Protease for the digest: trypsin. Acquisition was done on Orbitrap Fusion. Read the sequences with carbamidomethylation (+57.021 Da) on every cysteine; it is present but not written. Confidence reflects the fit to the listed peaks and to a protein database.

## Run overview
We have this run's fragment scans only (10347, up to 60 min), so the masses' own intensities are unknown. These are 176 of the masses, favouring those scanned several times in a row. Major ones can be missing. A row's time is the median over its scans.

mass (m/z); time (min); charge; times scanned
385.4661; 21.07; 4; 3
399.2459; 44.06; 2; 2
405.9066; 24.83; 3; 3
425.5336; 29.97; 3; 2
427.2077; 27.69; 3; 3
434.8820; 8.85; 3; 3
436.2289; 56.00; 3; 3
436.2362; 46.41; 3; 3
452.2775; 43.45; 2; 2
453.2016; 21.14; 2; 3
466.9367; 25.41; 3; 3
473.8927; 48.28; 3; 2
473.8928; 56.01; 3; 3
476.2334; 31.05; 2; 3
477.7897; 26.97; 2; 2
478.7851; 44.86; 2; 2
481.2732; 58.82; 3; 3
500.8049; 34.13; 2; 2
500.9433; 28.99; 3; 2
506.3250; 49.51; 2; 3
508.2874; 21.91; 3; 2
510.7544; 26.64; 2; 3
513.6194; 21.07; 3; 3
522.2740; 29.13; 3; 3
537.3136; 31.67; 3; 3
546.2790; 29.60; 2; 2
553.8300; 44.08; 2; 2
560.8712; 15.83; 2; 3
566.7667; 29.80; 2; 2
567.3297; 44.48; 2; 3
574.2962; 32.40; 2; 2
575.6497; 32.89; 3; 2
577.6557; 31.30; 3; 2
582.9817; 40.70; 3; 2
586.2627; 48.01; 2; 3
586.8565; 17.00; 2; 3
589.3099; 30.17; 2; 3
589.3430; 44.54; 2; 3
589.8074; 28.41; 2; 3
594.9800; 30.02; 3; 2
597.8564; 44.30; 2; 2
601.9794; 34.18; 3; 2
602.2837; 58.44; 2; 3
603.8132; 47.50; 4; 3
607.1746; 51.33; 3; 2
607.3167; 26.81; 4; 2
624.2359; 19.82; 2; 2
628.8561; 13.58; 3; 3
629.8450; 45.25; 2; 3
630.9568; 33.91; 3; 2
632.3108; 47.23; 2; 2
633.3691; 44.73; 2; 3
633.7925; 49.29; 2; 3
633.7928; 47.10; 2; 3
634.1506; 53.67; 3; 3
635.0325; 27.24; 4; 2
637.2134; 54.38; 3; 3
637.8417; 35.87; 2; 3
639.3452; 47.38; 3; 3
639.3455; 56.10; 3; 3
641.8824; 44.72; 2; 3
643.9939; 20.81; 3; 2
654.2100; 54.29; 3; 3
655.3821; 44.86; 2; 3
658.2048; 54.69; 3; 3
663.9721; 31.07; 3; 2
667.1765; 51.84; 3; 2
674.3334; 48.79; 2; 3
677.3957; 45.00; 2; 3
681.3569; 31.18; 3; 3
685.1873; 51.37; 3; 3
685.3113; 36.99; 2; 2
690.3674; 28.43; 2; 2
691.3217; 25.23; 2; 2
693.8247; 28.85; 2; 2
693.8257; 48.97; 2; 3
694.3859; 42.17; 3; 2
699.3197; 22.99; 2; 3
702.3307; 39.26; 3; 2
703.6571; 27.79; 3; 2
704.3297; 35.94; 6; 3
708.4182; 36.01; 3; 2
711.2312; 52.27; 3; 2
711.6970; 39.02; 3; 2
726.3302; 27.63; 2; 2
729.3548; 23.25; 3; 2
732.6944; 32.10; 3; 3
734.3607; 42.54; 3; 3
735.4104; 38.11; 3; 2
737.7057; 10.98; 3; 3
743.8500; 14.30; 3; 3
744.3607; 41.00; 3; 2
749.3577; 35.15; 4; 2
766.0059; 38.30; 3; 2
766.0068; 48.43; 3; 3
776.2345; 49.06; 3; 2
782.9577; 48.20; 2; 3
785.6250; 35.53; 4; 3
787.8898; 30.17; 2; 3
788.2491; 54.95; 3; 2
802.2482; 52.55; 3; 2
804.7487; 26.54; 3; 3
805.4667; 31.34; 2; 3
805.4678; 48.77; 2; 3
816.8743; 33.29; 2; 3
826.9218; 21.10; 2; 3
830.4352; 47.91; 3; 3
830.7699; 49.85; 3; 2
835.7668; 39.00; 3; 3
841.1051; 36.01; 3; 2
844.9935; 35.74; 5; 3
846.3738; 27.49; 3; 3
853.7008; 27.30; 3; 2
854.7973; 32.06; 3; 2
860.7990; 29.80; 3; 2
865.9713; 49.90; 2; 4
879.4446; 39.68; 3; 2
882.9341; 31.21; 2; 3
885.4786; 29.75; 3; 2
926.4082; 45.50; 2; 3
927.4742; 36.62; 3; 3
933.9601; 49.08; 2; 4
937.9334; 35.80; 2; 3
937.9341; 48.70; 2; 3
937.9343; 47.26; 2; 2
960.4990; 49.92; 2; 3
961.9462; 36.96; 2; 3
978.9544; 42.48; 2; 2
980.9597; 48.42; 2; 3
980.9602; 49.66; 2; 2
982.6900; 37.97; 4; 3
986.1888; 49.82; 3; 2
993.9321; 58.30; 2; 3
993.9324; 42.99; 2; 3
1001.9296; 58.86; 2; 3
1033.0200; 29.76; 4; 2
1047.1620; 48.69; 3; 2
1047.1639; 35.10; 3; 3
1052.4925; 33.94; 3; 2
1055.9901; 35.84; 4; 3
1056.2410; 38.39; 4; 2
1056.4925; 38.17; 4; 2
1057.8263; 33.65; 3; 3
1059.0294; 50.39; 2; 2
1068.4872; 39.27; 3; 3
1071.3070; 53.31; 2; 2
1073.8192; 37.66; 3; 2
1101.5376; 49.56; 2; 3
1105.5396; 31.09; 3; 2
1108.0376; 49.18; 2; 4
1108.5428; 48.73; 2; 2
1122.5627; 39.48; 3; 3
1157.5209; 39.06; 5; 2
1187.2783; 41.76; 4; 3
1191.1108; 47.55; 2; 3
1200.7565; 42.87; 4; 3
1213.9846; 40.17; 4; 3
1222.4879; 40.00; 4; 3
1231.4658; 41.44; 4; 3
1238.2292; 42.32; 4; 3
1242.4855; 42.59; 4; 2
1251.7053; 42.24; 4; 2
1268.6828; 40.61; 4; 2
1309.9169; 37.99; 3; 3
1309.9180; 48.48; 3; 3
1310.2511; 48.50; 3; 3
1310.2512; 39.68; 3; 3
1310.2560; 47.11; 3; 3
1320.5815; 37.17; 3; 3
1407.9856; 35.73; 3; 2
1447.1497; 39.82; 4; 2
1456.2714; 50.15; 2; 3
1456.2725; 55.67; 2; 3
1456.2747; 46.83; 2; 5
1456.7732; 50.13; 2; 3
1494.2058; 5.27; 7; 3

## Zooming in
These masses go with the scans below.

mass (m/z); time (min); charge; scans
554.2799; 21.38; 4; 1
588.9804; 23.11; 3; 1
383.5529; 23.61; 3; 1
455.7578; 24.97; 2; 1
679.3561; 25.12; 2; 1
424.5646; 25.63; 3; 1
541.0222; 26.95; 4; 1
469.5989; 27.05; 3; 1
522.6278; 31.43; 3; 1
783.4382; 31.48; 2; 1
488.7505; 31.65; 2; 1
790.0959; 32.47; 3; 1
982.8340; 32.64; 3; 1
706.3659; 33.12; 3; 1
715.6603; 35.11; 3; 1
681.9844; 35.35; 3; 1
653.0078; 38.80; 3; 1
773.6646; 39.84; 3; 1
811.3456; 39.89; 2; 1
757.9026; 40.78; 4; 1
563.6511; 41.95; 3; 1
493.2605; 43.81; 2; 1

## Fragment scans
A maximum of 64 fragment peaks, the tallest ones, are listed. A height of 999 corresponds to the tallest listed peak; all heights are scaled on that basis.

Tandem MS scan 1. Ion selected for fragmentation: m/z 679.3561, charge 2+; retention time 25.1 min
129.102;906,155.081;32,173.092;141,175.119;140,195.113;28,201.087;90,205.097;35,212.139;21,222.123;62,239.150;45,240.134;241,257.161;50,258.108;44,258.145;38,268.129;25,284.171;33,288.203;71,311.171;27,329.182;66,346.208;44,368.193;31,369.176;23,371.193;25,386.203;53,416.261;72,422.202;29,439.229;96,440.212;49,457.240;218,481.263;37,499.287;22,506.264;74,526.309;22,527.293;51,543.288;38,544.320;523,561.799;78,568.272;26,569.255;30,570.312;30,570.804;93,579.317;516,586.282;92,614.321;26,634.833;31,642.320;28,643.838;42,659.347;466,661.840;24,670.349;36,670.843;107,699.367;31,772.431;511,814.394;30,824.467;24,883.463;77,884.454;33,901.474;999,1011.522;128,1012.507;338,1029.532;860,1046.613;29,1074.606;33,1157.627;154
Sequences that fit:
1) AEKQEIDQQLR - confident, 99%
Annotated peaks: 173.092 = a2 | 175.119 = y1 | 201.087 = b2 | 240.134 = internal-EK-18 | 257.161 = internal-KQ | 258.108 = internal-QE | 258.145 = internal-EK | 288.203 = y2 | 311.171 = b3-18 | 329.182 = b3 | 368.193 = internal-EKQ-18 | 371.193 = internal-QEI | 386.203 = internal-EKQ | 416.261 = y3 | 439.229 = b4-18 | 440.212 = b4-17 | 457.240 = b4 | 499.287 = internal-KQEI | 506.264 = y8-18^2+ | 526.309 = y4-18 | 527.293 = y4-17 | 544.320 = y4 | 568.272 = b5-18 | 569.255 = b5-17 | 570.312 = y9-18^2+ | 570.804 = y9-17^2+ | 579.317 = y9^2+ | 586.282 = b5 | 634.833 = y10-18^2+ | 642.320 = y5-17 | 643.838 = y10^2+ | 659.347 = y5 | 670.349 = prec-18^2+ | 670.843 = prec-17^2+ | 699.367 = b6 | 772.431 = y6 | 814.394 = b7 | 883.463 = y7-18 | 884.454 = y7-17 | 901.474 = y7 | 1011.522 = y8-18 | 1012.507 = y8-17 | 1029.532 = y8 | 1157.627 = y9

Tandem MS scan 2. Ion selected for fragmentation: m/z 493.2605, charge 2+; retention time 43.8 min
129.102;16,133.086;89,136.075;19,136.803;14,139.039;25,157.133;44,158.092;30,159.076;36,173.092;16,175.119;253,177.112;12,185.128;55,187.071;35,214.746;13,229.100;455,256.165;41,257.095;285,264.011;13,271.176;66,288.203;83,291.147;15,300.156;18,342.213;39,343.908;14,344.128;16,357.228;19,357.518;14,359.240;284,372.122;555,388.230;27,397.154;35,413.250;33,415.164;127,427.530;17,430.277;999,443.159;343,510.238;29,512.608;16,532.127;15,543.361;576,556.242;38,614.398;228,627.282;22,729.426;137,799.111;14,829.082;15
Sequences that fit:
1) [Gln->pyro-Glu]-QLEMAAALR - confident, 98%
Annotated peaks: 158.092 = y1-17 | 175.119 = y1 | 256.165 = internal-AAL | 271.176 = y2-17 | 288.203 = y2 | 342.213 = y3-17 | 359.240 = y3 | 413.250 = y4-17 | 430.277 = y4 | 556.242 = b5 | 627.282 = b6

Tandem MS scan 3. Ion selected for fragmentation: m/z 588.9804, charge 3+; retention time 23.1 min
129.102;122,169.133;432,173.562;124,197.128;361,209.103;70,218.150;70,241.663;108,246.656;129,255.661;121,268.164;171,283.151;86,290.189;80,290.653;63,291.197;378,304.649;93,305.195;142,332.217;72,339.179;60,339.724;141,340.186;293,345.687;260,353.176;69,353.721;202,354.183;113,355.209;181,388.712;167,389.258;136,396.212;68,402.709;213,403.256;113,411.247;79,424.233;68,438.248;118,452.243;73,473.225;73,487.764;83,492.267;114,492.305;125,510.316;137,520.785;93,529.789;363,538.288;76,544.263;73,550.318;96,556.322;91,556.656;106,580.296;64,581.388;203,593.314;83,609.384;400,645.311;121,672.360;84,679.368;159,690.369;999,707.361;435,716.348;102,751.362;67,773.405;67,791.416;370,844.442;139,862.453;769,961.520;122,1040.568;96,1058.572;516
Sequences that fit:
1) RGS[Phospho]KVVPVATPTHHAK - confident, 98%
Annotated peaks: 129.102 = y1-18 | 169.133 = internal-VP-28 | 197.128 = internal-VP | 209.103 = internal-HA | 218.150 = y2 | 255.661 = b5-98^2+ | 268.164 = internal-PVA | 283.151 = b3-98 | 304.649 = b5^2+ | 305.195 = b6-98^2+ | 345.687 = y6^2+ | 353.721 = b7-98^2+ | 354.183 = b6^2+ | 355.209 = y3 | 396.212 = y7^2+ | 402.709 = b7^2+ | 403.256 = b8-98^2+ | 411.247 = b4-98 | 452.243 = b8^2+ | 473.225 = internal-PTHH | 487.764 = b9^2+ | 492.267 = y4 | 510.316 = b5-98 | 520.785 = y10-18^2+ | 529.789 = y10^2+ | 538.288 = b10^2+ | 544.263 = internal-PTHHA | 556.322 = prec-98^3+ | 556.656 = prec-98^3+ isotope | 593.314 = y5 | 609.384 = b6-98 | 672.360 = y6-18 | 679.368 = a6 | 690.369 = y6 | 707.361 = b6 | 773.405 = y7-18 | 791.416 = y7 | 844.442 = y8-18 | 862.453 = y8 | 961.520 = y9 | 1040.568 = y10-18 | 1058.572 = y10

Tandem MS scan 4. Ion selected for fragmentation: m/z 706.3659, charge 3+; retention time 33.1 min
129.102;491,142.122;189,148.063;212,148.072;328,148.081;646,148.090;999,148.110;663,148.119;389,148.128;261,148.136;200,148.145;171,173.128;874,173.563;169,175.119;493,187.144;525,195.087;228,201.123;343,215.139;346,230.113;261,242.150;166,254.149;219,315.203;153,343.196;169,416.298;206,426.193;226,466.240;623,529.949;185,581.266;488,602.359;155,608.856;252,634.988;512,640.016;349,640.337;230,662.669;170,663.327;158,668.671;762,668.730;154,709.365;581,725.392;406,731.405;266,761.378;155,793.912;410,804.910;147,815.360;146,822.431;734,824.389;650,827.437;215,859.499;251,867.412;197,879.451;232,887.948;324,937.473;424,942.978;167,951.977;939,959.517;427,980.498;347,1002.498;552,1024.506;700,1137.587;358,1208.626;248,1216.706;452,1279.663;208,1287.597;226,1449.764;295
Sequences that fit:
1) ITGAMGHGLAALSLDKDYQR - confident, 99%
Annotated peaks: 173.128 = internal-LS-28 | 175.119 = y1 | 187.144 = a2 | 195.087 = internal-GH | 201.123 = internal-LS | 215.139 = b2 | 230.113 = internal-TGA | 242.150 = internal-GLA | 254.149 = b3-18 | 315.203 = a4 | 343.196 = b4 | 466.240 = y3 | 581.266 = y4 | 634.988 = y18^3+ | 640.337 = y11^2+ | 668.671 = y19^3+ | 709.365 = y5 | 725.392 = y13^2+ | 793.912 = y14^2+ | 822.431 = y15^2+ | 824.389 = y6 | 887.948 = y16^2+ | 937.473 = y7 | 942.978 = y18-18^2+ | 951.977 = y18^2+ | 980.498 = b11 | 1002.498 = y19^2+ | 1024.506 = y8 | 1137.587 = y9 | 1208.626 = y10 | 1279.663 = y11 | 1449.764 = y13

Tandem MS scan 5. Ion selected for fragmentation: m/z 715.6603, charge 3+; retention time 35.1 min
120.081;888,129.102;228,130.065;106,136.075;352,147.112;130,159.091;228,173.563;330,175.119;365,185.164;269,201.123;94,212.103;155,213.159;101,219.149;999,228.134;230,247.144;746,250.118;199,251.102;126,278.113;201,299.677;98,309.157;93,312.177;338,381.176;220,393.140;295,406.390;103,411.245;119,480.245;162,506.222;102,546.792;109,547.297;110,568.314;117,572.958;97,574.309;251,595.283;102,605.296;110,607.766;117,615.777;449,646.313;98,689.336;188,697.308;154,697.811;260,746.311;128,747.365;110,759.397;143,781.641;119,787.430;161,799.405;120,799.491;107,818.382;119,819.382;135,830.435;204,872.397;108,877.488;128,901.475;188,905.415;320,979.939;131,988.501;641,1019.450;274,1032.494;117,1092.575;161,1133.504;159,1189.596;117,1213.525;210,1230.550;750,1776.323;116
Sequences that fit:
1) FVINYDYPNNSEDYVHR - confident, 99%
Annotated peaks: 120.081 = F immonium | 136.075 = Y immonium | 175.119 = y1 | 185.164 = internal-VI-28 | 212.103 = internal-PN | 213.159 = internal-VI | 219.149 = a2 | 228.134 = internal-IN | 247.144 = b2 | 250.118 = internal-NY-28 | 278.113 = internal-NY | 312.177 = y2 | 393.140 = internal-NYD | 411.245 = y3 | 506.222 = internal-INYD | 574.309 = y4 | 615.777 = y10^2+ | 689.336 = y5 | 697.308 = y11^2+ | 697.811 = y11^2+ isotope | 746.311 = y12-17^2+ | 818.382 = y6 | 905.415 = y7 | 1019.450 = y8 | 1133.504 = y9 | 1213.525 = y10-17 | 1230.550 = y10

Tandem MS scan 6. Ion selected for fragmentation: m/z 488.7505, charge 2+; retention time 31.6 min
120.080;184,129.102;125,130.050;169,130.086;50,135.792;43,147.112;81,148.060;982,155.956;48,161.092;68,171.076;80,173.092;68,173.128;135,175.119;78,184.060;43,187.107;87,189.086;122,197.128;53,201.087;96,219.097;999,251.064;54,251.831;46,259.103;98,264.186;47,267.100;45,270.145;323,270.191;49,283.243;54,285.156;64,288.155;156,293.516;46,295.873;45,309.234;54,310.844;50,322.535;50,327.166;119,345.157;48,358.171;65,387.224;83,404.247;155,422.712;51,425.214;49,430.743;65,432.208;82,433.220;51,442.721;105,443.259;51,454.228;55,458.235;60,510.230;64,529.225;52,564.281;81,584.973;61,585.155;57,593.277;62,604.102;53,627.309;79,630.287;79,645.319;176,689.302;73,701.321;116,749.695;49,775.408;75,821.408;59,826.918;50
Sequences that fit:
1) TSVVSNGIAE - confident, 99%
Annotated peaks: 130.050 = y1-18 | 148.060 = y1 | 161.092 = a2 | 171.076 = b2-18 | 187.107 = internal-SV | 189.086 = b2 | 201.087 = y2-18 | 219.097 = y2 | 259.103 = internal-SNG | 270.145 = b3-18 | 285.156 = internal-NGI | 288.155 = b3 | 358.171 = internal-VSNG | 387.224 = b4 | 627.309 = b7-18 | 645.319 = b7

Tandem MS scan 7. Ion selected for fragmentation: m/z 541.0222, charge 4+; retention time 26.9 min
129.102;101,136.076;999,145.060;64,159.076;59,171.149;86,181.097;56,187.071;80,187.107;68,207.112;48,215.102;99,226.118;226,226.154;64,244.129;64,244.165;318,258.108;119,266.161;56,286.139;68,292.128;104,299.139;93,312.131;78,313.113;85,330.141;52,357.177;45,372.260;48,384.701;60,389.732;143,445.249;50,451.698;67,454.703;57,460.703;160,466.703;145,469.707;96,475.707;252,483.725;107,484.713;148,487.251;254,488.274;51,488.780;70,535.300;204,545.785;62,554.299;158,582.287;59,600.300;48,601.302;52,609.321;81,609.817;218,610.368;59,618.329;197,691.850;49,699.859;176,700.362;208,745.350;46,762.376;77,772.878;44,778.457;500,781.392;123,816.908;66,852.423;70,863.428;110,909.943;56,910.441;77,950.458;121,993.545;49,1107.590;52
Sequences that fit:
1) GSVVDAAYYQNSQPATHKPK - confident, 99%
Annotated peaks: 129.102 = y1-18 | 136.076 = Y immonium | 145.060 = b2 | 159.076 = internal-DA-28 | 187.071 = internal-DA | 187.107 = internal-SV | 215.102 = internal-VD | 226.118 = b3-18 | 226.154 = y2-18 | 244.129 = b3 | 244.165 = y2 | 258.108 = internal-DAA | 266.161 = internal-HK | 286.139 = internal-VDA | 292.128 = internal-YQ | 312.131 = internal-QNS-18 | 330.141 = internal-QNS | 357.177 = internal-VDAA | 372.260 = y3 | 389.732 = y7^2+ | 445.249 = y8-17^2+ | 488.274 = y9-18^2+ | 535.300 = internal-PATHK | 545.785 = y10-17^2+ | 554.299 = y10^2+ | 582.287 = b7-18 | 600.300 = b7 | 609.321 = y11-18^2+ | 609.817 = y11-17^2+ | 610.368 = y5 | 618.329 = y11^2+ | 699.859 = y12^2+ | 700.362 = y12^2+ isotope | 745.350 = b8-18 | 772.878 = y13-17^2+ | 778.457 = y7 | 781.392 = y13^2+ | 816.908 = y14^2+ | 852.423 = y15^2+ | 909.943 = y16^2+ | 910.441 = y16^2+ isotope | 950.458 = b18-18^2+ | 993.545 = y9 | 1107.590 = y10

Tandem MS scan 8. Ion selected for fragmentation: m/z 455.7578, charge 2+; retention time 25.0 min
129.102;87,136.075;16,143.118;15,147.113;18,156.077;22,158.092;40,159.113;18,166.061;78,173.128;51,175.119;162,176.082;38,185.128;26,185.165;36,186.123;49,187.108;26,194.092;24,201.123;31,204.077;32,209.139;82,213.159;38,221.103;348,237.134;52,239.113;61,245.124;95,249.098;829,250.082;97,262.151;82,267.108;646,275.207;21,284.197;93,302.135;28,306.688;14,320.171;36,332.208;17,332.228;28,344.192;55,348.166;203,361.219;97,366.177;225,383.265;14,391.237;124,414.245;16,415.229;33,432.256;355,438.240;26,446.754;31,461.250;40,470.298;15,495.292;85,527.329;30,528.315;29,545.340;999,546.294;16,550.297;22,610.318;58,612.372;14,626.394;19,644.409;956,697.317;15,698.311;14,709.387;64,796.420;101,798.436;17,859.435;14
Sequences that fit:
1) EHVLAVSR - confident, 99%
Annotated peaks: 158.092 = y1-17 | 159.113 = internal-VS-28 | 175.119 = y1 | 185.128 = internal-LA | 185.165 = internal-VL-28 | 187.108 = internal-VS | 209.139 = internal-HV-28 | 213.159 = internal-VL | 237.134 = internal-HV | 239.113 = a2 | 245.124 = y2-17 | 249.098 = b2-18 | 262.151 = y2 | 267.108 = b2 | 284.197 = internal-VLA | 344.192 = y3-17 | 348.166 = b3-18 | 361.219 = y3 | 366.177 = b3 | 383.265 = internal-VLAV | 391.237 = y7^2+ | 414.245 = y4-18 | 415.229 = y4-17 | 432.256 = y4 | 446.754 = prec-18^2+ | 461.250 = b4-18 | 527.329 = y5-18 | 528.315 = y5-17 | 545.340 = y5 | 550.297 = b5 | 626.394 = y6-18 | 644.409 = y6

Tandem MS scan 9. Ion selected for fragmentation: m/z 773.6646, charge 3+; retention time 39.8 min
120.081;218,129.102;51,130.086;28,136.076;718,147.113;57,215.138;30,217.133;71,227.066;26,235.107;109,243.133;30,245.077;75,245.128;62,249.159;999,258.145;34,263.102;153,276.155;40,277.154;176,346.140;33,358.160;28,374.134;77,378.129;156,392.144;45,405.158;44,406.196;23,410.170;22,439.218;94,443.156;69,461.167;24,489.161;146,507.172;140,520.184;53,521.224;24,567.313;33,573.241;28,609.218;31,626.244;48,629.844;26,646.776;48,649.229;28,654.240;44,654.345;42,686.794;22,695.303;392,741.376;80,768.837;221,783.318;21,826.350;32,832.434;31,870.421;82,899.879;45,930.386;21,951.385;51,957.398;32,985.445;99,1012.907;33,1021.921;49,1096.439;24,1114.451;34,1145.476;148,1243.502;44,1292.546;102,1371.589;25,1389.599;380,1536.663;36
Sequences that fit:
1) YIEDFDFPFCDESSKYEK - confident, 99%
Annotated peaks: 120.081 = F immonium | 129.102 = y1-18 | 130.086 = y1-17 | 136.076 = Y immonium | 147.113 = y1 | 215.138 = internal-IE-28 | 217.133 = internal-FP-28 | 227.066 = internal-ED-18 | 235.107 = internal-DF-28 | 243.133 = internal-IE | 245.077 = internal-ED | 245.128 = internal-FP | 249.159 = a2 | 258.145 = y2-18 | 263.102 = internal-DF | 276.155 = y2 | 277.154 = b2 | 358.160 = internal-IED | 374.134 = internal-EDF-18 | 378.129 = internal-DFD | 392.144 = internal-EDF | 405.158 = internal-PFC | 406.196 = b3 | 410.170 = internal-FDF | 439.218 = y3 | 507.172 = internal-EDFD | 520.184 = internal-PFCD | 521.224 = b4 | 567.313 = y4 | 573.241 = y9^2+ | 646.776 = y10^2+ | 649.229 = internal-PFCDE | 654.345 = y5 | 686.794 = y11-17^2+ | 695.303 = y11^2+ | 741.376 = y6 | 768.837 = y12^2+ | 783.318 = b6 | 826.350 = y13^2+ | 870.421 = y7 | 899.879 = y14^2+ | 930.386 = b7 | 957.398 = y15^2+ | 985.445 = y8 | 1012.907 = y16-18^2+ | 1021.921 = y16^2+ | 1145.476 = y9 | 1292.546 = y10 | 1371.589 = y11-18 | 1389.599 = y11 | 1536.663 = y12

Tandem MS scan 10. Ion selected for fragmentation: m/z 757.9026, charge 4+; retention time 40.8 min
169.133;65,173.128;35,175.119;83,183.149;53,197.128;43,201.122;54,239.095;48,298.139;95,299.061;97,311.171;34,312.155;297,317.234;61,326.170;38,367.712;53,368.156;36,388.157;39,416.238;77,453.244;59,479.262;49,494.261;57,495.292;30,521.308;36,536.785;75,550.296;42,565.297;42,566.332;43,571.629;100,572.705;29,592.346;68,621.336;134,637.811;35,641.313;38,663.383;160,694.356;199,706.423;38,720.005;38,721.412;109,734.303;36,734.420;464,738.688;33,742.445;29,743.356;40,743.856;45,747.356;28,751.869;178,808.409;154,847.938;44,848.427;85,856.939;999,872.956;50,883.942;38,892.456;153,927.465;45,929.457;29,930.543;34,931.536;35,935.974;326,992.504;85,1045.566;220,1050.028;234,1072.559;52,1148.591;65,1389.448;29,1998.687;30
Sequences that fit:
1) LPAPAAAAAPVDLSAPLDLSDVHDFSVGRR - confident, 98%
Annotated peaks: 169.133 = internal-PV-28 | 173.128 = internal-LS-28 | 175.119 = y1 | 183.149 = a2 | 197.128 = internal-PV | 201.122 = internal-LS | 311.171 = internal-APAA | 312.155 = internal-PVD | 326.170 = internal-PLD | 453.244 = internal-PAAAAA | 479.262 = internal-PAPAAA | 521.308 = b6 | 536.785 = y9^2+ | 571.629 = y15^3+ | 592.346 = b7 | 637.811 = y11^2+ | 641.313 = internal-PLDLSD | 663.383 = b8 | 694.356 = y12^2+ | 706.423 = a9 | 721.412 = y6 | 734.420 = b9 | 743.356 = y13-17^2+ | 743.856 = y13-17^2+ isotope | 751.869 = y13^2+ | 808.409 = y14^2+ | 847.938 = y15-18^2+ | 848.427 = y15-17^2+ | 856.939 = y15^2+ | 883.942 = y16-17^2+ | 892.456 = y16^2+ | 927.465 = y17-17^2+ | 930.543 = b11 | 935.974 = y17^2+ | 1045.566 = b12 | 1050.028 = y19^2+ | 1072.559 = y9

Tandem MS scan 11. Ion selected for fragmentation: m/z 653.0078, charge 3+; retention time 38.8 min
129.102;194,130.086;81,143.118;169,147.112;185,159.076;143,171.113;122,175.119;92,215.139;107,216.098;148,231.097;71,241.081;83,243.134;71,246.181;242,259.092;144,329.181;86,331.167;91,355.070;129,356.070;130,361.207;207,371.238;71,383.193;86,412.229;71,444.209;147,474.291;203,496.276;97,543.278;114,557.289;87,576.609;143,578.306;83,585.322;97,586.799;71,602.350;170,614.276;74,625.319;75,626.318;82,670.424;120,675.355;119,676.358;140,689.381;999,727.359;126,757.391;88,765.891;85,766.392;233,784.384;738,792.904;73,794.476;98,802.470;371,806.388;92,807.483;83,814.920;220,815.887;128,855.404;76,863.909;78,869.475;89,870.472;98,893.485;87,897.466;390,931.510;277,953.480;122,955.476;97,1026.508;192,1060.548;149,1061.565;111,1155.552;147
Sequences that fit:
1) ASDKPDLGLEELSQLDVK - confident, 99%
Annotated peaks: 129.102 = y1-18 | 130.086 = y1-17 | 143.118 = internal-LG-28 | 147.112 = y1 | 159.076 = b2 | 171.113 = internal-LG | 215.139 = internal-LE-28 | 216.098 = internal-SQ | 231.097 = internal-EE-28 | 241.081 = internal-EE-18 | 243.134 = internal-LE | 246.181 = y2 | 259.092 = internal-EE | 329.181 = internal-LSQ | 361.207 = y3 | 383.193 = internal-PDLG | 444.209 = internal-SQLD | 474.291 = y4 | 496.276 = internal-PDLGL | 585.322 = y5-17 | 602.350 = y5 | 614.276 = b6 | 625.319 = internal-PDLGLE | 689.381 = y6 | 727.359 = b7 | 784.384 = b8 | 802.470 = y7 | 869.475 = a9 | 870.472 = a9 isotope | 897.466 = b9 | 931.510 = y8 | 1026.508 = b10 | 1060.548 = y9 | 1155.552 = b11

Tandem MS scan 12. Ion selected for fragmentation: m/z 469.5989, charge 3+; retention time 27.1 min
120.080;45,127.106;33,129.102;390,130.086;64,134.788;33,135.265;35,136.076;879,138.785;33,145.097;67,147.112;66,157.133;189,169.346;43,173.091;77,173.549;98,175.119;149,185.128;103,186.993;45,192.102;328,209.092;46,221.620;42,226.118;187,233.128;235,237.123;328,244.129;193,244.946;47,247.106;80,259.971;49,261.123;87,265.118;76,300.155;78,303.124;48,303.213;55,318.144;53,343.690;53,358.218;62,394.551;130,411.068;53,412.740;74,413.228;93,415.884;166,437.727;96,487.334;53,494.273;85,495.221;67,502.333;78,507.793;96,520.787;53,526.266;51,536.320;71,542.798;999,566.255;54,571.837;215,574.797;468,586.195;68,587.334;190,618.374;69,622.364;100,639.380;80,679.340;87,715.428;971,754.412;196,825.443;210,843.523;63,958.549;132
Sequences that fit:
1) YTALDKPMAIRK - confident, 99%
Annotated peaks: 129.102 = y1-18 | 130.086 = y1-17 | 136.076 = Y immonium | 147.112 = y1 | 237.123 = a2 | 247.106 = b2-18 | 265.118 = b2 | 300.155 = internal-ALD | 303.213 = y2 | 318.144 = b3-18 | 358.218 = y6^2+ | 487.334 = y4 | 536.320 = y9^2+ | 571.837 = y10^2+ | 618.374 = y5 | 622.364 = y11^2+ | 715.428 = y6 | 843.523 = y7 | 958.549 = y8

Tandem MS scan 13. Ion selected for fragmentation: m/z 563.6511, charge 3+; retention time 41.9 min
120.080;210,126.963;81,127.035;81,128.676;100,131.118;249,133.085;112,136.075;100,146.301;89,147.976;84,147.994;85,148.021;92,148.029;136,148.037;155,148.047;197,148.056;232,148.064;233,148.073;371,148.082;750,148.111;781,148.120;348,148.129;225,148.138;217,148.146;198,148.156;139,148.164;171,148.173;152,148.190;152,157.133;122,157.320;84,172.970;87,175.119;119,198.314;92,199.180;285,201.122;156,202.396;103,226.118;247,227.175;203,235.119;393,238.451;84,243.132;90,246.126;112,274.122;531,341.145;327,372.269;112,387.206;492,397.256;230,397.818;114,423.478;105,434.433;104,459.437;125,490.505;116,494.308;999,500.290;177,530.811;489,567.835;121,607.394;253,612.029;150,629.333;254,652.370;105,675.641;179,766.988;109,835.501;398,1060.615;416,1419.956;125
Sequences that fit:
1) LCLLEPQDLLPHLK - confident, 99%
Annotated peaks: 246.126 = a2 | 274.122 = b2 | 341.145 = internal-PQD | 387.206 = b3 | 397.256 = y3 | 494.308 = y4 | 500.290 = b4 | 530.811 = y9^2+ | 607.394 = y5 | 629.333 = b5 | 835.501 = y7 | 1060.615 = y9

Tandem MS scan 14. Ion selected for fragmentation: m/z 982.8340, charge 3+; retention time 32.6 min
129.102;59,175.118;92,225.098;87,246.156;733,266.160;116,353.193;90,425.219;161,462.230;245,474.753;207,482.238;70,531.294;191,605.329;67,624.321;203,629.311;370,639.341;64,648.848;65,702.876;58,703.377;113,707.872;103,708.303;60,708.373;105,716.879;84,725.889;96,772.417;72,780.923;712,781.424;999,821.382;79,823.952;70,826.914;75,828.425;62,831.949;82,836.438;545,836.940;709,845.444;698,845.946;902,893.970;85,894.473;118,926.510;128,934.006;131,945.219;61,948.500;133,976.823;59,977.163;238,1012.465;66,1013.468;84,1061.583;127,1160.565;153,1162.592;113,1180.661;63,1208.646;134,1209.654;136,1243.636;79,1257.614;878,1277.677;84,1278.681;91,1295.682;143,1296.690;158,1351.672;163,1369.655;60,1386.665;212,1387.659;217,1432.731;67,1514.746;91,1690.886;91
Sequences that fit:
1) RASHTAPQVLFSHKEPPLELMDTDAR - confident, 99%
Annotated peaks: 175.118 = y1 | 225.098 = internal-SH | 246.156 = y2 | 266.160 = internal-HK | 353.193 = internal-SHK | 425.219 = b8^2+ | 462.230 = y4 | 474.753 = b9^2+ | 482.238 = internal-SHKE | 531.294 = b10^2+ | 624.321 = b6 | 629.311 = y11^2+ | 639.341 = b12-18^2+ | 707.872 = b13-18^2+ | 708.303 = y6 | 708.373 = b13-18^2+ isotope | 716.879 = b13^2+ | 780.923 = b14^2+ | 781.424 = b14^2+ isotope | 821.382 = y7 | 836.438 = b15-18^2+ | 836.940 = b15-18^2+ isotope | 845.444 = b15^2+ | 845.946 = b15^2+ isotope | 893.970 = b16^2+ | 894.473 = b16^2+ isotope | 948.500 = b9 | 976.823 = prec-18^3+ | 977.163 = prec-17^3+ | 1061.583 = b10 | 1160.565 = y10 | 1180.661 = a11 | 1208.646 = b11 | 1209.654 = b11 isotope | 1257.614 = y11 | 1277.677 = b12-18 | 1278.681 = b12-18 isotope | 1295.682 = b12 | 1296.690 = b12 isotope | 1351.672 = y24-17^2+ | 1386.665 = y12 | 1387.659 = y12 isotope | 1432.731 = b13 | 1514.746 = y13

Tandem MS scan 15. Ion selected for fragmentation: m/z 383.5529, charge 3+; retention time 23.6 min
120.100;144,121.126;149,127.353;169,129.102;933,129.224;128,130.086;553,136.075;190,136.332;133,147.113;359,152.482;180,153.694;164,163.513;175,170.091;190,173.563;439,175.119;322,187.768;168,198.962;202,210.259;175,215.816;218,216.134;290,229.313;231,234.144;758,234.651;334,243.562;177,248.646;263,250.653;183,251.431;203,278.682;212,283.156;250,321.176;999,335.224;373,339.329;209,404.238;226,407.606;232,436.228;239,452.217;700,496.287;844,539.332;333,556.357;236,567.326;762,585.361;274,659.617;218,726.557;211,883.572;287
Sequences that fit:
1) KRVEALMSSK - probable, 95%
Annotated peaks: 129.102 = y1-18 | 130.086 = y1-17 | 147.113 = y1 | 216.134 = y2-18 | 234.144 = y2 | 248.646 = b4-17^2+ | 283.156 = y5^2+ | 321.176 = y3 | 452.217 = y4 | 496.287 = b4-17 | 567.326 = b5-17

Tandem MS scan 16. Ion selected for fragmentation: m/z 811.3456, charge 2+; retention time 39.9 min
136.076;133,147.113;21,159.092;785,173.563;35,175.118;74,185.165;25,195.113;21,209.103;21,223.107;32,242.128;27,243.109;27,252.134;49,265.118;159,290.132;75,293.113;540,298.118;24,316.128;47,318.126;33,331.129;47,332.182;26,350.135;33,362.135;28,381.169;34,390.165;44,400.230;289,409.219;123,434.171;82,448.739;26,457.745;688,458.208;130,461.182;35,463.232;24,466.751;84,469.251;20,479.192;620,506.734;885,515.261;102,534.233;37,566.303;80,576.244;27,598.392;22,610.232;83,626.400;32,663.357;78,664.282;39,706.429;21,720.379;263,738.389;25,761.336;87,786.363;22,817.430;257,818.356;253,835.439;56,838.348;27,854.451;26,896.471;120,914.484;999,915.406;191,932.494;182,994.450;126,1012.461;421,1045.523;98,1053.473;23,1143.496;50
Sequences that fit:
1) YEWMPPGPPS[Phospho]PQR - confident, 99%
Annotated peaks: 136.076 = Y immonium | 159.092 = W immonium | 175.118 = y1 | 195.113 = internal-PP | 252.134 = internal-PPG | 265.118 = a2 | 290.132 = internal-WM-28 | 293.113 = b2 | 298.118 = internal-EW-18 | 316.128 = internal-EW | 318.126 = internal-WM | 332.182 = y6-98^2+ | 381.169 = y6^2+ | 400.230 = y3 | 409.219 = y8-98^2+ | 457.745 = y9-98^2+ | 458.208 = y8^2+ | 461.182 = b3-18 | 469.251 = y4-98 | 479.192 = b3 | 506.734 = y9^2+ | 566.303 = y5-98 | 610.232 = b4 | 663.357 = y6-98 | 664.282 = y5 | 720.379 = y7-98 | 761.336 = y6 | 817.430 = y8-98 | 818.356 = y7 | 914.484 = y9-98 | 915.406 = y8 | 994.450 = y9-18 | 1012.461 = y9 | 1045.523 = y10-98 | 1143.496 = y10

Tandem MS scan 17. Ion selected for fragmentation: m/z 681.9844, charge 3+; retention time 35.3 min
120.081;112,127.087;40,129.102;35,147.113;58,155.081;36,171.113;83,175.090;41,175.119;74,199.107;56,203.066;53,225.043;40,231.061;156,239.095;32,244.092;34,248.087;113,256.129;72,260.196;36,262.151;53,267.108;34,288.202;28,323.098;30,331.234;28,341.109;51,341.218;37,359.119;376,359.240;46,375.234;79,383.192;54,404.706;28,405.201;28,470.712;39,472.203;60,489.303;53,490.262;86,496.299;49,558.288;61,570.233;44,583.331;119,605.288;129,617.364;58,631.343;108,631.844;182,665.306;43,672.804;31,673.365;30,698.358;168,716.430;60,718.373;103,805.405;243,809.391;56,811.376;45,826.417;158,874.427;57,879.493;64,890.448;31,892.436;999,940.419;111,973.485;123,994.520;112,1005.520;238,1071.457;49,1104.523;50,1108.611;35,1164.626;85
Sequences that fit:
1) AMEHTIQEMFQDSHALR - confident, 99%
Annotated peaks: 120.081 = F immonium | 175.090 = a2 | 175.119 = y1 | 288.202 = y2 | 359.240 = y3 | 404.706 = y7-18^2+ | 405.201 = y7-17^2+ | 470.712 = b8^2+ | 496.299 = y4 | 570.233 = b5 | 583.331 = y5 | 665.306 = b6-18 | 672.804 = y11-17^2+ | 698.358 = y6 | 809.391 = y7-17 | 811.376 = b7 | 826.417 = y7 | 940.419 = b8 | 973.485 = y8 | 1071.457 = b9 | 1104.523 = y9

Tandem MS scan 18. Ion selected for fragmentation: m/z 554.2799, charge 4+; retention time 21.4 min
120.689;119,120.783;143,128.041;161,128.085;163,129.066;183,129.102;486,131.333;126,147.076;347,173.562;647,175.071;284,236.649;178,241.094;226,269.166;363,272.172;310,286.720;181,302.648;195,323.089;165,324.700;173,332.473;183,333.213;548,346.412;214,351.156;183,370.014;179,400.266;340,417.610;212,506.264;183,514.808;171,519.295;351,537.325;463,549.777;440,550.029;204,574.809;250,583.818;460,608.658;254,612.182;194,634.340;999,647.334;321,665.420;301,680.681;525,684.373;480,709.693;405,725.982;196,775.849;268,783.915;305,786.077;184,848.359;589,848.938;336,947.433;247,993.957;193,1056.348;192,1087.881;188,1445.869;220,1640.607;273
Sequences that fit: no peptide assigned

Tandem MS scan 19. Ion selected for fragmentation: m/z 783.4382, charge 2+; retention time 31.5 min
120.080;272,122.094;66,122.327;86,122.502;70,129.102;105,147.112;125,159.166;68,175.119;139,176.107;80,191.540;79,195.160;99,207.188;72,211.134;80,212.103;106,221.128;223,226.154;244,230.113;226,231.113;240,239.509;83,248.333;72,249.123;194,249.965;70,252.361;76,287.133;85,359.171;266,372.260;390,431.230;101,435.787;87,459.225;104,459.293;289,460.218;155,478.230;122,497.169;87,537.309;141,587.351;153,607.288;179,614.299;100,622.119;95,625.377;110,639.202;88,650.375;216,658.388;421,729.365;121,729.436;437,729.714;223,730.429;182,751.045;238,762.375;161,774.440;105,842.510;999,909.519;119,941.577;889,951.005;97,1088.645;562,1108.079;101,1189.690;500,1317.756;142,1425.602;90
Sequences that fit:
1) FTQTFVLAAQSPKK - confident, 99%
Annotated peaks: 120.080 = F immonium | 129.102 = y1-18 | 147.112 = y1 | 212.103 = internal-TQ-18 | 221.128 = a2 | 226.154 = internal-PK | 230.113 = internal-TQ | 231.113 = b2-18 | 249.123 = b2 | 287.133 = internal-AQS | 359.171 = b3-18 | 372.260 = y3 | 459.293 = y4 | 460.218 = b4-18 | 478.230 = b4 | 587.351 = y5 | 607.288 = b5-18 | 650.375 = y12-18^2+ | 658.388 = y6 | 774.440 = prec-18^2+ | 842.510 = y8 | 941.577 = y9 | 1088.645 = y10 | 1189.690 = y11 | 1317.756 = y12

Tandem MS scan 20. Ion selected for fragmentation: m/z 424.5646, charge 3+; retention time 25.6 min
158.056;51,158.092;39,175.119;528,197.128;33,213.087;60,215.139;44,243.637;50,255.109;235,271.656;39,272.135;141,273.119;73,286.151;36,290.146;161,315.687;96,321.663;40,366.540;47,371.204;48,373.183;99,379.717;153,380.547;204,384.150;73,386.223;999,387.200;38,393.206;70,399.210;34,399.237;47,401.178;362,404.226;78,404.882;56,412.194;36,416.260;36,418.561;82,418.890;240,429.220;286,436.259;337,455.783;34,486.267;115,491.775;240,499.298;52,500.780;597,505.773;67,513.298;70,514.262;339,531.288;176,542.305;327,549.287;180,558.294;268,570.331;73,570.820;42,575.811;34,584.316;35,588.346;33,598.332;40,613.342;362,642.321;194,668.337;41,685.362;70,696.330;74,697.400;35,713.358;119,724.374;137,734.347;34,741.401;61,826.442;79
Sequences that fit:
1) DRELQALRDR - confident, 99%
Annotated peaks: 158.092 = y1-17 | 175.119 = y1 | 255.109 = b2-17 | 271.656 = y4-17^2+ | 272.135 = b2 | 273.119 = y2-17 | 286.151 = internal-RE | 290.146 = y2 | 315.687 = y5^2+ | 321.663 = b5^2+ | 371.204 = y6-17^2+ | 373.183 = a3 | 379.717 = y6^2+ | 384.150 = b3-17 | 386.223 = y9^3+ | 399.237 = internal-REL | 401.178 = b3 | 418.561 = prec-18^3+ | 418.890 = prec-17^3+ | 429.220 = y3-17 | 436.259 = y7^2+ | 486.267 = a4 | 491.775 = b8^2+ | 500.780 = y8^2+ | 514.262 = b4 | 542.305 = y4-17 | 549.287 = b9^2+ | 613.342 = y5-17 | 642.321 = b5 | 685.362 = a6 | 696.330 = b6-17 | 713.358 = b6 | 741.401 = y6-17 | 826.442 = b7

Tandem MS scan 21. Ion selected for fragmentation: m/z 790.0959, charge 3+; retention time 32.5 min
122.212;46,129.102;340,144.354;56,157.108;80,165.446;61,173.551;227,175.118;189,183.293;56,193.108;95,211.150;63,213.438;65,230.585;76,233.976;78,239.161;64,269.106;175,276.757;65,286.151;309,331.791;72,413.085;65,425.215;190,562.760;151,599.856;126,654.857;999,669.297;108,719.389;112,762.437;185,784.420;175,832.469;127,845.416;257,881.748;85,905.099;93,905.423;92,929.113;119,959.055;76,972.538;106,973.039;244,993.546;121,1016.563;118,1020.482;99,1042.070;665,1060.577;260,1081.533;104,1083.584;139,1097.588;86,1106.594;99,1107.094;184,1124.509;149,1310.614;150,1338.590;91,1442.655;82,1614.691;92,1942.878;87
Sequences that fit: unassigned

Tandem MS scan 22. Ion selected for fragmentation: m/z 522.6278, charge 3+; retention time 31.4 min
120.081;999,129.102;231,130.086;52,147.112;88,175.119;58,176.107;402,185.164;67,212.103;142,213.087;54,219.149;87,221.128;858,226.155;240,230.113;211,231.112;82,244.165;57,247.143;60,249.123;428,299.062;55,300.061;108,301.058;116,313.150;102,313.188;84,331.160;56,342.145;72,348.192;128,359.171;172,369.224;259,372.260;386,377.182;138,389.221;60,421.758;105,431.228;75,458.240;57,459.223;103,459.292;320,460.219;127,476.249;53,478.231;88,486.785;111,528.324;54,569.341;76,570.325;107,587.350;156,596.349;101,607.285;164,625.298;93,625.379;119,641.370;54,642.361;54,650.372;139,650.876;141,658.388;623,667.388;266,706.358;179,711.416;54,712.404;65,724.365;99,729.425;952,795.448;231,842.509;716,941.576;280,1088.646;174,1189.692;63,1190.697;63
The same neutral mass as scan 19, in a different charge state and at about the same time. Shared peaks include that scan's y3, y4, y5, y6, y8, y9, y10 and y11.
Sequences that fit:
1) FTQTFVLAAQSPKK - confident, 99%
Annotated peaks: 120.081 = F immonium | 129.102 = y1-18 | 130.086 = y1-17 | 147.112 = y1 | 212.103 = internal-TQ-18 | 219.149 = internal-FV-28 | 221.128 = a2 | 226.155 = internal-PK | 230.113 = internal-TQ | 231.112 = b2-18 | 247.143 = internal-FV | 249.123 = b2 | 313.150 = internal-QSP | 313.188 = internal-SPK | 331.160 = internal-TQT | 348.192 = internal-TFV | 359.171 = b3-18 | 372.260 = y3 | 377.182 = b3 | 421.758 = y8^2+ | 459.292 = y4 | 460.219 = b4-18 | 476.249 = internal-QTFV | 478.231 = b4 | 569.341 = y5-18 | 570.325 = y5-17 | 587.350 = y5 | 607.285 = b5-18 | 625.298 = b5 | 650.372 = y12-18^2+ | 650.876 = y12-18^2+ isotope | 658.388 = y6 | 706.358 = b6-18 | 711.416 = y7-18 | 712.404 = y7-17 | 724.365 = b6 | 729.425 = y7 | 842.509 = y8 | 941.576 = y9 | 1088.646 = y10 | 1189.692 = y11 | 1190.697 = y11 isotope

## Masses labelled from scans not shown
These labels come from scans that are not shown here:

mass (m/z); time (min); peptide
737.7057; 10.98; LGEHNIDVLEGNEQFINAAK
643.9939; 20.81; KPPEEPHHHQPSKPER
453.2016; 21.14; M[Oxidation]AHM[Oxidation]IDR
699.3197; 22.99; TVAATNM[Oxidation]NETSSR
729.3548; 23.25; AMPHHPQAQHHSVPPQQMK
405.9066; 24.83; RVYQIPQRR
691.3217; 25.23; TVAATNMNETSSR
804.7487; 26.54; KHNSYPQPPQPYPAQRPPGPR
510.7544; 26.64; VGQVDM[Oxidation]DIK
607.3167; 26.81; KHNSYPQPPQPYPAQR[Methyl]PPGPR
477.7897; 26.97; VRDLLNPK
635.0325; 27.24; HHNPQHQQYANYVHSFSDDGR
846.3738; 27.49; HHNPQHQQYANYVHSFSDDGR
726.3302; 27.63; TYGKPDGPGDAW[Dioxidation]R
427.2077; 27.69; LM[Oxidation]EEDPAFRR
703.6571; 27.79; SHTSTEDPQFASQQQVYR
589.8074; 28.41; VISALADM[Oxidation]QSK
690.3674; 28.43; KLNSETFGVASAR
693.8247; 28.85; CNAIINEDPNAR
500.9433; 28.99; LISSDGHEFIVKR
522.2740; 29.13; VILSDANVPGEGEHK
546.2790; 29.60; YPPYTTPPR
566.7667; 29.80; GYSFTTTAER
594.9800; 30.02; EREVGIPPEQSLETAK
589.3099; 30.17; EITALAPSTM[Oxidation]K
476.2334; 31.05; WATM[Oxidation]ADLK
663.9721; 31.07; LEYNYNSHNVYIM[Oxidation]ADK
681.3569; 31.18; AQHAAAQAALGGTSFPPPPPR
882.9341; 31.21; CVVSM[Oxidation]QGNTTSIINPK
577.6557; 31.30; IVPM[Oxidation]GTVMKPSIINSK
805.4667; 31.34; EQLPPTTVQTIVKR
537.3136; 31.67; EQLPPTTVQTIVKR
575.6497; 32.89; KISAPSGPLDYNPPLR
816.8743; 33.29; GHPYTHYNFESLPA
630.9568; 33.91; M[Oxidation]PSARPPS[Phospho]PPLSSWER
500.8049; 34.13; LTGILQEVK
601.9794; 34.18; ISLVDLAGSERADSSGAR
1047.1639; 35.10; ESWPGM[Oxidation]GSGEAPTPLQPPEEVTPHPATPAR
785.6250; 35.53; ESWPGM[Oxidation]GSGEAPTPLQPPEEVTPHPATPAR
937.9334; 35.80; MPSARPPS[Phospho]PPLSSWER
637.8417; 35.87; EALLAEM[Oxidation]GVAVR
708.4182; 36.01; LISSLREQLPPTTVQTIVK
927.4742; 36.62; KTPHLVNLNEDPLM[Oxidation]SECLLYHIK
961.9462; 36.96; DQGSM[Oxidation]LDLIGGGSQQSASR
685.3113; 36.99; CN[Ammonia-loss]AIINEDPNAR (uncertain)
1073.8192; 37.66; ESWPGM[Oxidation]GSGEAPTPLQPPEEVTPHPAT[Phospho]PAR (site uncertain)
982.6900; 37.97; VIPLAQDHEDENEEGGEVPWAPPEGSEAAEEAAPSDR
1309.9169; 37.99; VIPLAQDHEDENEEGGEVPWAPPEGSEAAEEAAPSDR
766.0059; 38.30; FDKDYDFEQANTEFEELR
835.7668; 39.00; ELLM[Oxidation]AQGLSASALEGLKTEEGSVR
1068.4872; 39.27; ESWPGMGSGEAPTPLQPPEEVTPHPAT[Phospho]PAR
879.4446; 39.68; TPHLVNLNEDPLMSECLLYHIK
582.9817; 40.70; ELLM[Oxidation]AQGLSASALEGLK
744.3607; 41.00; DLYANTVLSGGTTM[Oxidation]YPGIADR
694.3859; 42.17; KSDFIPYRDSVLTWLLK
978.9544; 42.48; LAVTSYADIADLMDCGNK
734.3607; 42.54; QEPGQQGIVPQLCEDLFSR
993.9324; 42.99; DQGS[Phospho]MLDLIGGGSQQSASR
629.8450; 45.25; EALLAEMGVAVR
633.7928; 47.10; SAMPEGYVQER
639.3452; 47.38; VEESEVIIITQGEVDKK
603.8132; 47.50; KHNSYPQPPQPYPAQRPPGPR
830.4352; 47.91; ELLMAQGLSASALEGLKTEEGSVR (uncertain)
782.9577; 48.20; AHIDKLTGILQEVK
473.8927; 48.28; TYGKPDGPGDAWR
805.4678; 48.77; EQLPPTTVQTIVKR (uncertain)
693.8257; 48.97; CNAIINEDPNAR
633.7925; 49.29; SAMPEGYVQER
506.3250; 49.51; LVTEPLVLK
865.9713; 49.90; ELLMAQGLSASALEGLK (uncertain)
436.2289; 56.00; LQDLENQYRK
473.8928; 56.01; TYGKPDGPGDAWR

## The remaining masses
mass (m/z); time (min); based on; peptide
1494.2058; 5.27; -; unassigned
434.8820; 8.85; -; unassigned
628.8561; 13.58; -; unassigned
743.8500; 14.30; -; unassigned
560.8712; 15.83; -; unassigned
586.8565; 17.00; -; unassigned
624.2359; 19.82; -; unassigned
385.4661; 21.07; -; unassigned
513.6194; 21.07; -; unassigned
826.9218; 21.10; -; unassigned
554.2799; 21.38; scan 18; unassigned
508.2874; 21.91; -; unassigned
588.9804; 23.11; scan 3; RGS[Phospho]KVVPVATPTHHAK
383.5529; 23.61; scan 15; KRVEALMSSK
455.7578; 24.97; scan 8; EHVLAVSR
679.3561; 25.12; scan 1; AEKQEIDQQLR
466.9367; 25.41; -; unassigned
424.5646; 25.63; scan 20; DRELQALRDR
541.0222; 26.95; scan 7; GSVVDAAYYQNSQPATHKPK
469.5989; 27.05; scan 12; YTALDKPMAIRK
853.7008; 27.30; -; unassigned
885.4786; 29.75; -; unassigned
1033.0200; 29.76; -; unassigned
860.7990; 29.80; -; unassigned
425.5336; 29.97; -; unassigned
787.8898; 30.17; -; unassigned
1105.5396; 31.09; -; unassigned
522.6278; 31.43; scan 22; FTQTFVLAAQSPKK
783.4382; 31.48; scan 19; FTQTFVLAAQSPKK
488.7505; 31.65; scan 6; TSVVSNGIAE
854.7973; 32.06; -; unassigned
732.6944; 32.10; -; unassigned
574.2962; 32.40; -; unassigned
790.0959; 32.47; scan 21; unassigned
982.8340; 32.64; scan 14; RASHTAPQVLFSHKEPPLELMDTDAR
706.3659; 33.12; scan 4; ITGAMGHGLAALSLDKDYQR
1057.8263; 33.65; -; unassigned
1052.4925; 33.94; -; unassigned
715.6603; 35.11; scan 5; FVINYDYPNNSEDYVHR
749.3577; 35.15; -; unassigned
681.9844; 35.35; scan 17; AMEHTIQEMFQDSHALR
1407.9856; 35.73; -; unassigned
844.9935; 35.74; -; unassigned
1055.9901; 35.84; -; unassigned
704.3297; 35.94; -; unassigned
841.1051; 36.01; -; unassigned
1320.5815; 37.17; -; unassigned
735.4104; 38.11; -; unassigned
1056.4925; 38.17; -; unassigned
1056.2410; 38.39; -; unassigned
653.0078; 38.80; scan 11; ASDKPDLGLEELSQLDVK
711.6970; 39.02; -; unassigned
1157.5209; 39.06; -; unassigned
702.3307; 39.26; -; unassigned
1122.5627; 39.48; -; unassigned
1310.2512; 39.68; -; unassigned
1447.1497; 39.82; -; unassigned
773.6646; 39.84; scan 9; YIEDFDFPFCDESSKYEK
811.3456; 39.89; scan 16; YEWMPPGPPS[Phospho]PQR
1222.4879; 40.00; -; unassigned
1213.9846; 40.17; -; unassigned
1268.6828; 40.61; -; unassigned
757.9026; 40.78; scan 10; LPAPAAAAAPVDLSAPLDLSDVHDFSVGRR
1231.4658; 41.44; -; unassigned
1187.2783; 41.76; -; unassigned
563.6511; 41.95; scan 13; LCLLEPQDLLPHLK
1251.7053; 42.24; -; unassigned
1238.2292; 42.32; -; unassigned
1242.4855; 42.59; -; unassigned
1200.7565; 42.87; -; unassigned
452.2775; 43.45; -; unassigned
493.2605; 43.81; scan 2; [Gln->pyro-Glu]-QLEMAAALR
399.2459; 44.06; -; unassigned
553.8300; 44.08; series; probably a PEG-type polymer or detergent, in a series with steps of C2H4O
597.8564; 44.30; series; probably a PEG-type polymer or detergent, in a series with steps of C2H4O
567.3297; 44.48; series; probably a PEG-type polymer or detergent, in a series with steps of C2H4O
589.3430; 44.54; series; probably a PEG-type polymer or detergent, in a series with steps of C2H4O
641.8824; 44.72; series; probably a PEG-type polymer or detergent, in a series with steps of C2H4O
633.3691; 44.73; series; probably a PEG-type polymer or detergent, in a series with steps of C2H4O
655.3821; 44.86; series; probably a PEG-type polymer or detergent, in a series with steps of C2H4O
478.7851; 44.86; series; probably a PEG-type polymer or detergent, in a series with steps of C2H4O
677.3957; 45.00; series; probably a PEG-type polymer or detergent, in a series with steps of C2H4O
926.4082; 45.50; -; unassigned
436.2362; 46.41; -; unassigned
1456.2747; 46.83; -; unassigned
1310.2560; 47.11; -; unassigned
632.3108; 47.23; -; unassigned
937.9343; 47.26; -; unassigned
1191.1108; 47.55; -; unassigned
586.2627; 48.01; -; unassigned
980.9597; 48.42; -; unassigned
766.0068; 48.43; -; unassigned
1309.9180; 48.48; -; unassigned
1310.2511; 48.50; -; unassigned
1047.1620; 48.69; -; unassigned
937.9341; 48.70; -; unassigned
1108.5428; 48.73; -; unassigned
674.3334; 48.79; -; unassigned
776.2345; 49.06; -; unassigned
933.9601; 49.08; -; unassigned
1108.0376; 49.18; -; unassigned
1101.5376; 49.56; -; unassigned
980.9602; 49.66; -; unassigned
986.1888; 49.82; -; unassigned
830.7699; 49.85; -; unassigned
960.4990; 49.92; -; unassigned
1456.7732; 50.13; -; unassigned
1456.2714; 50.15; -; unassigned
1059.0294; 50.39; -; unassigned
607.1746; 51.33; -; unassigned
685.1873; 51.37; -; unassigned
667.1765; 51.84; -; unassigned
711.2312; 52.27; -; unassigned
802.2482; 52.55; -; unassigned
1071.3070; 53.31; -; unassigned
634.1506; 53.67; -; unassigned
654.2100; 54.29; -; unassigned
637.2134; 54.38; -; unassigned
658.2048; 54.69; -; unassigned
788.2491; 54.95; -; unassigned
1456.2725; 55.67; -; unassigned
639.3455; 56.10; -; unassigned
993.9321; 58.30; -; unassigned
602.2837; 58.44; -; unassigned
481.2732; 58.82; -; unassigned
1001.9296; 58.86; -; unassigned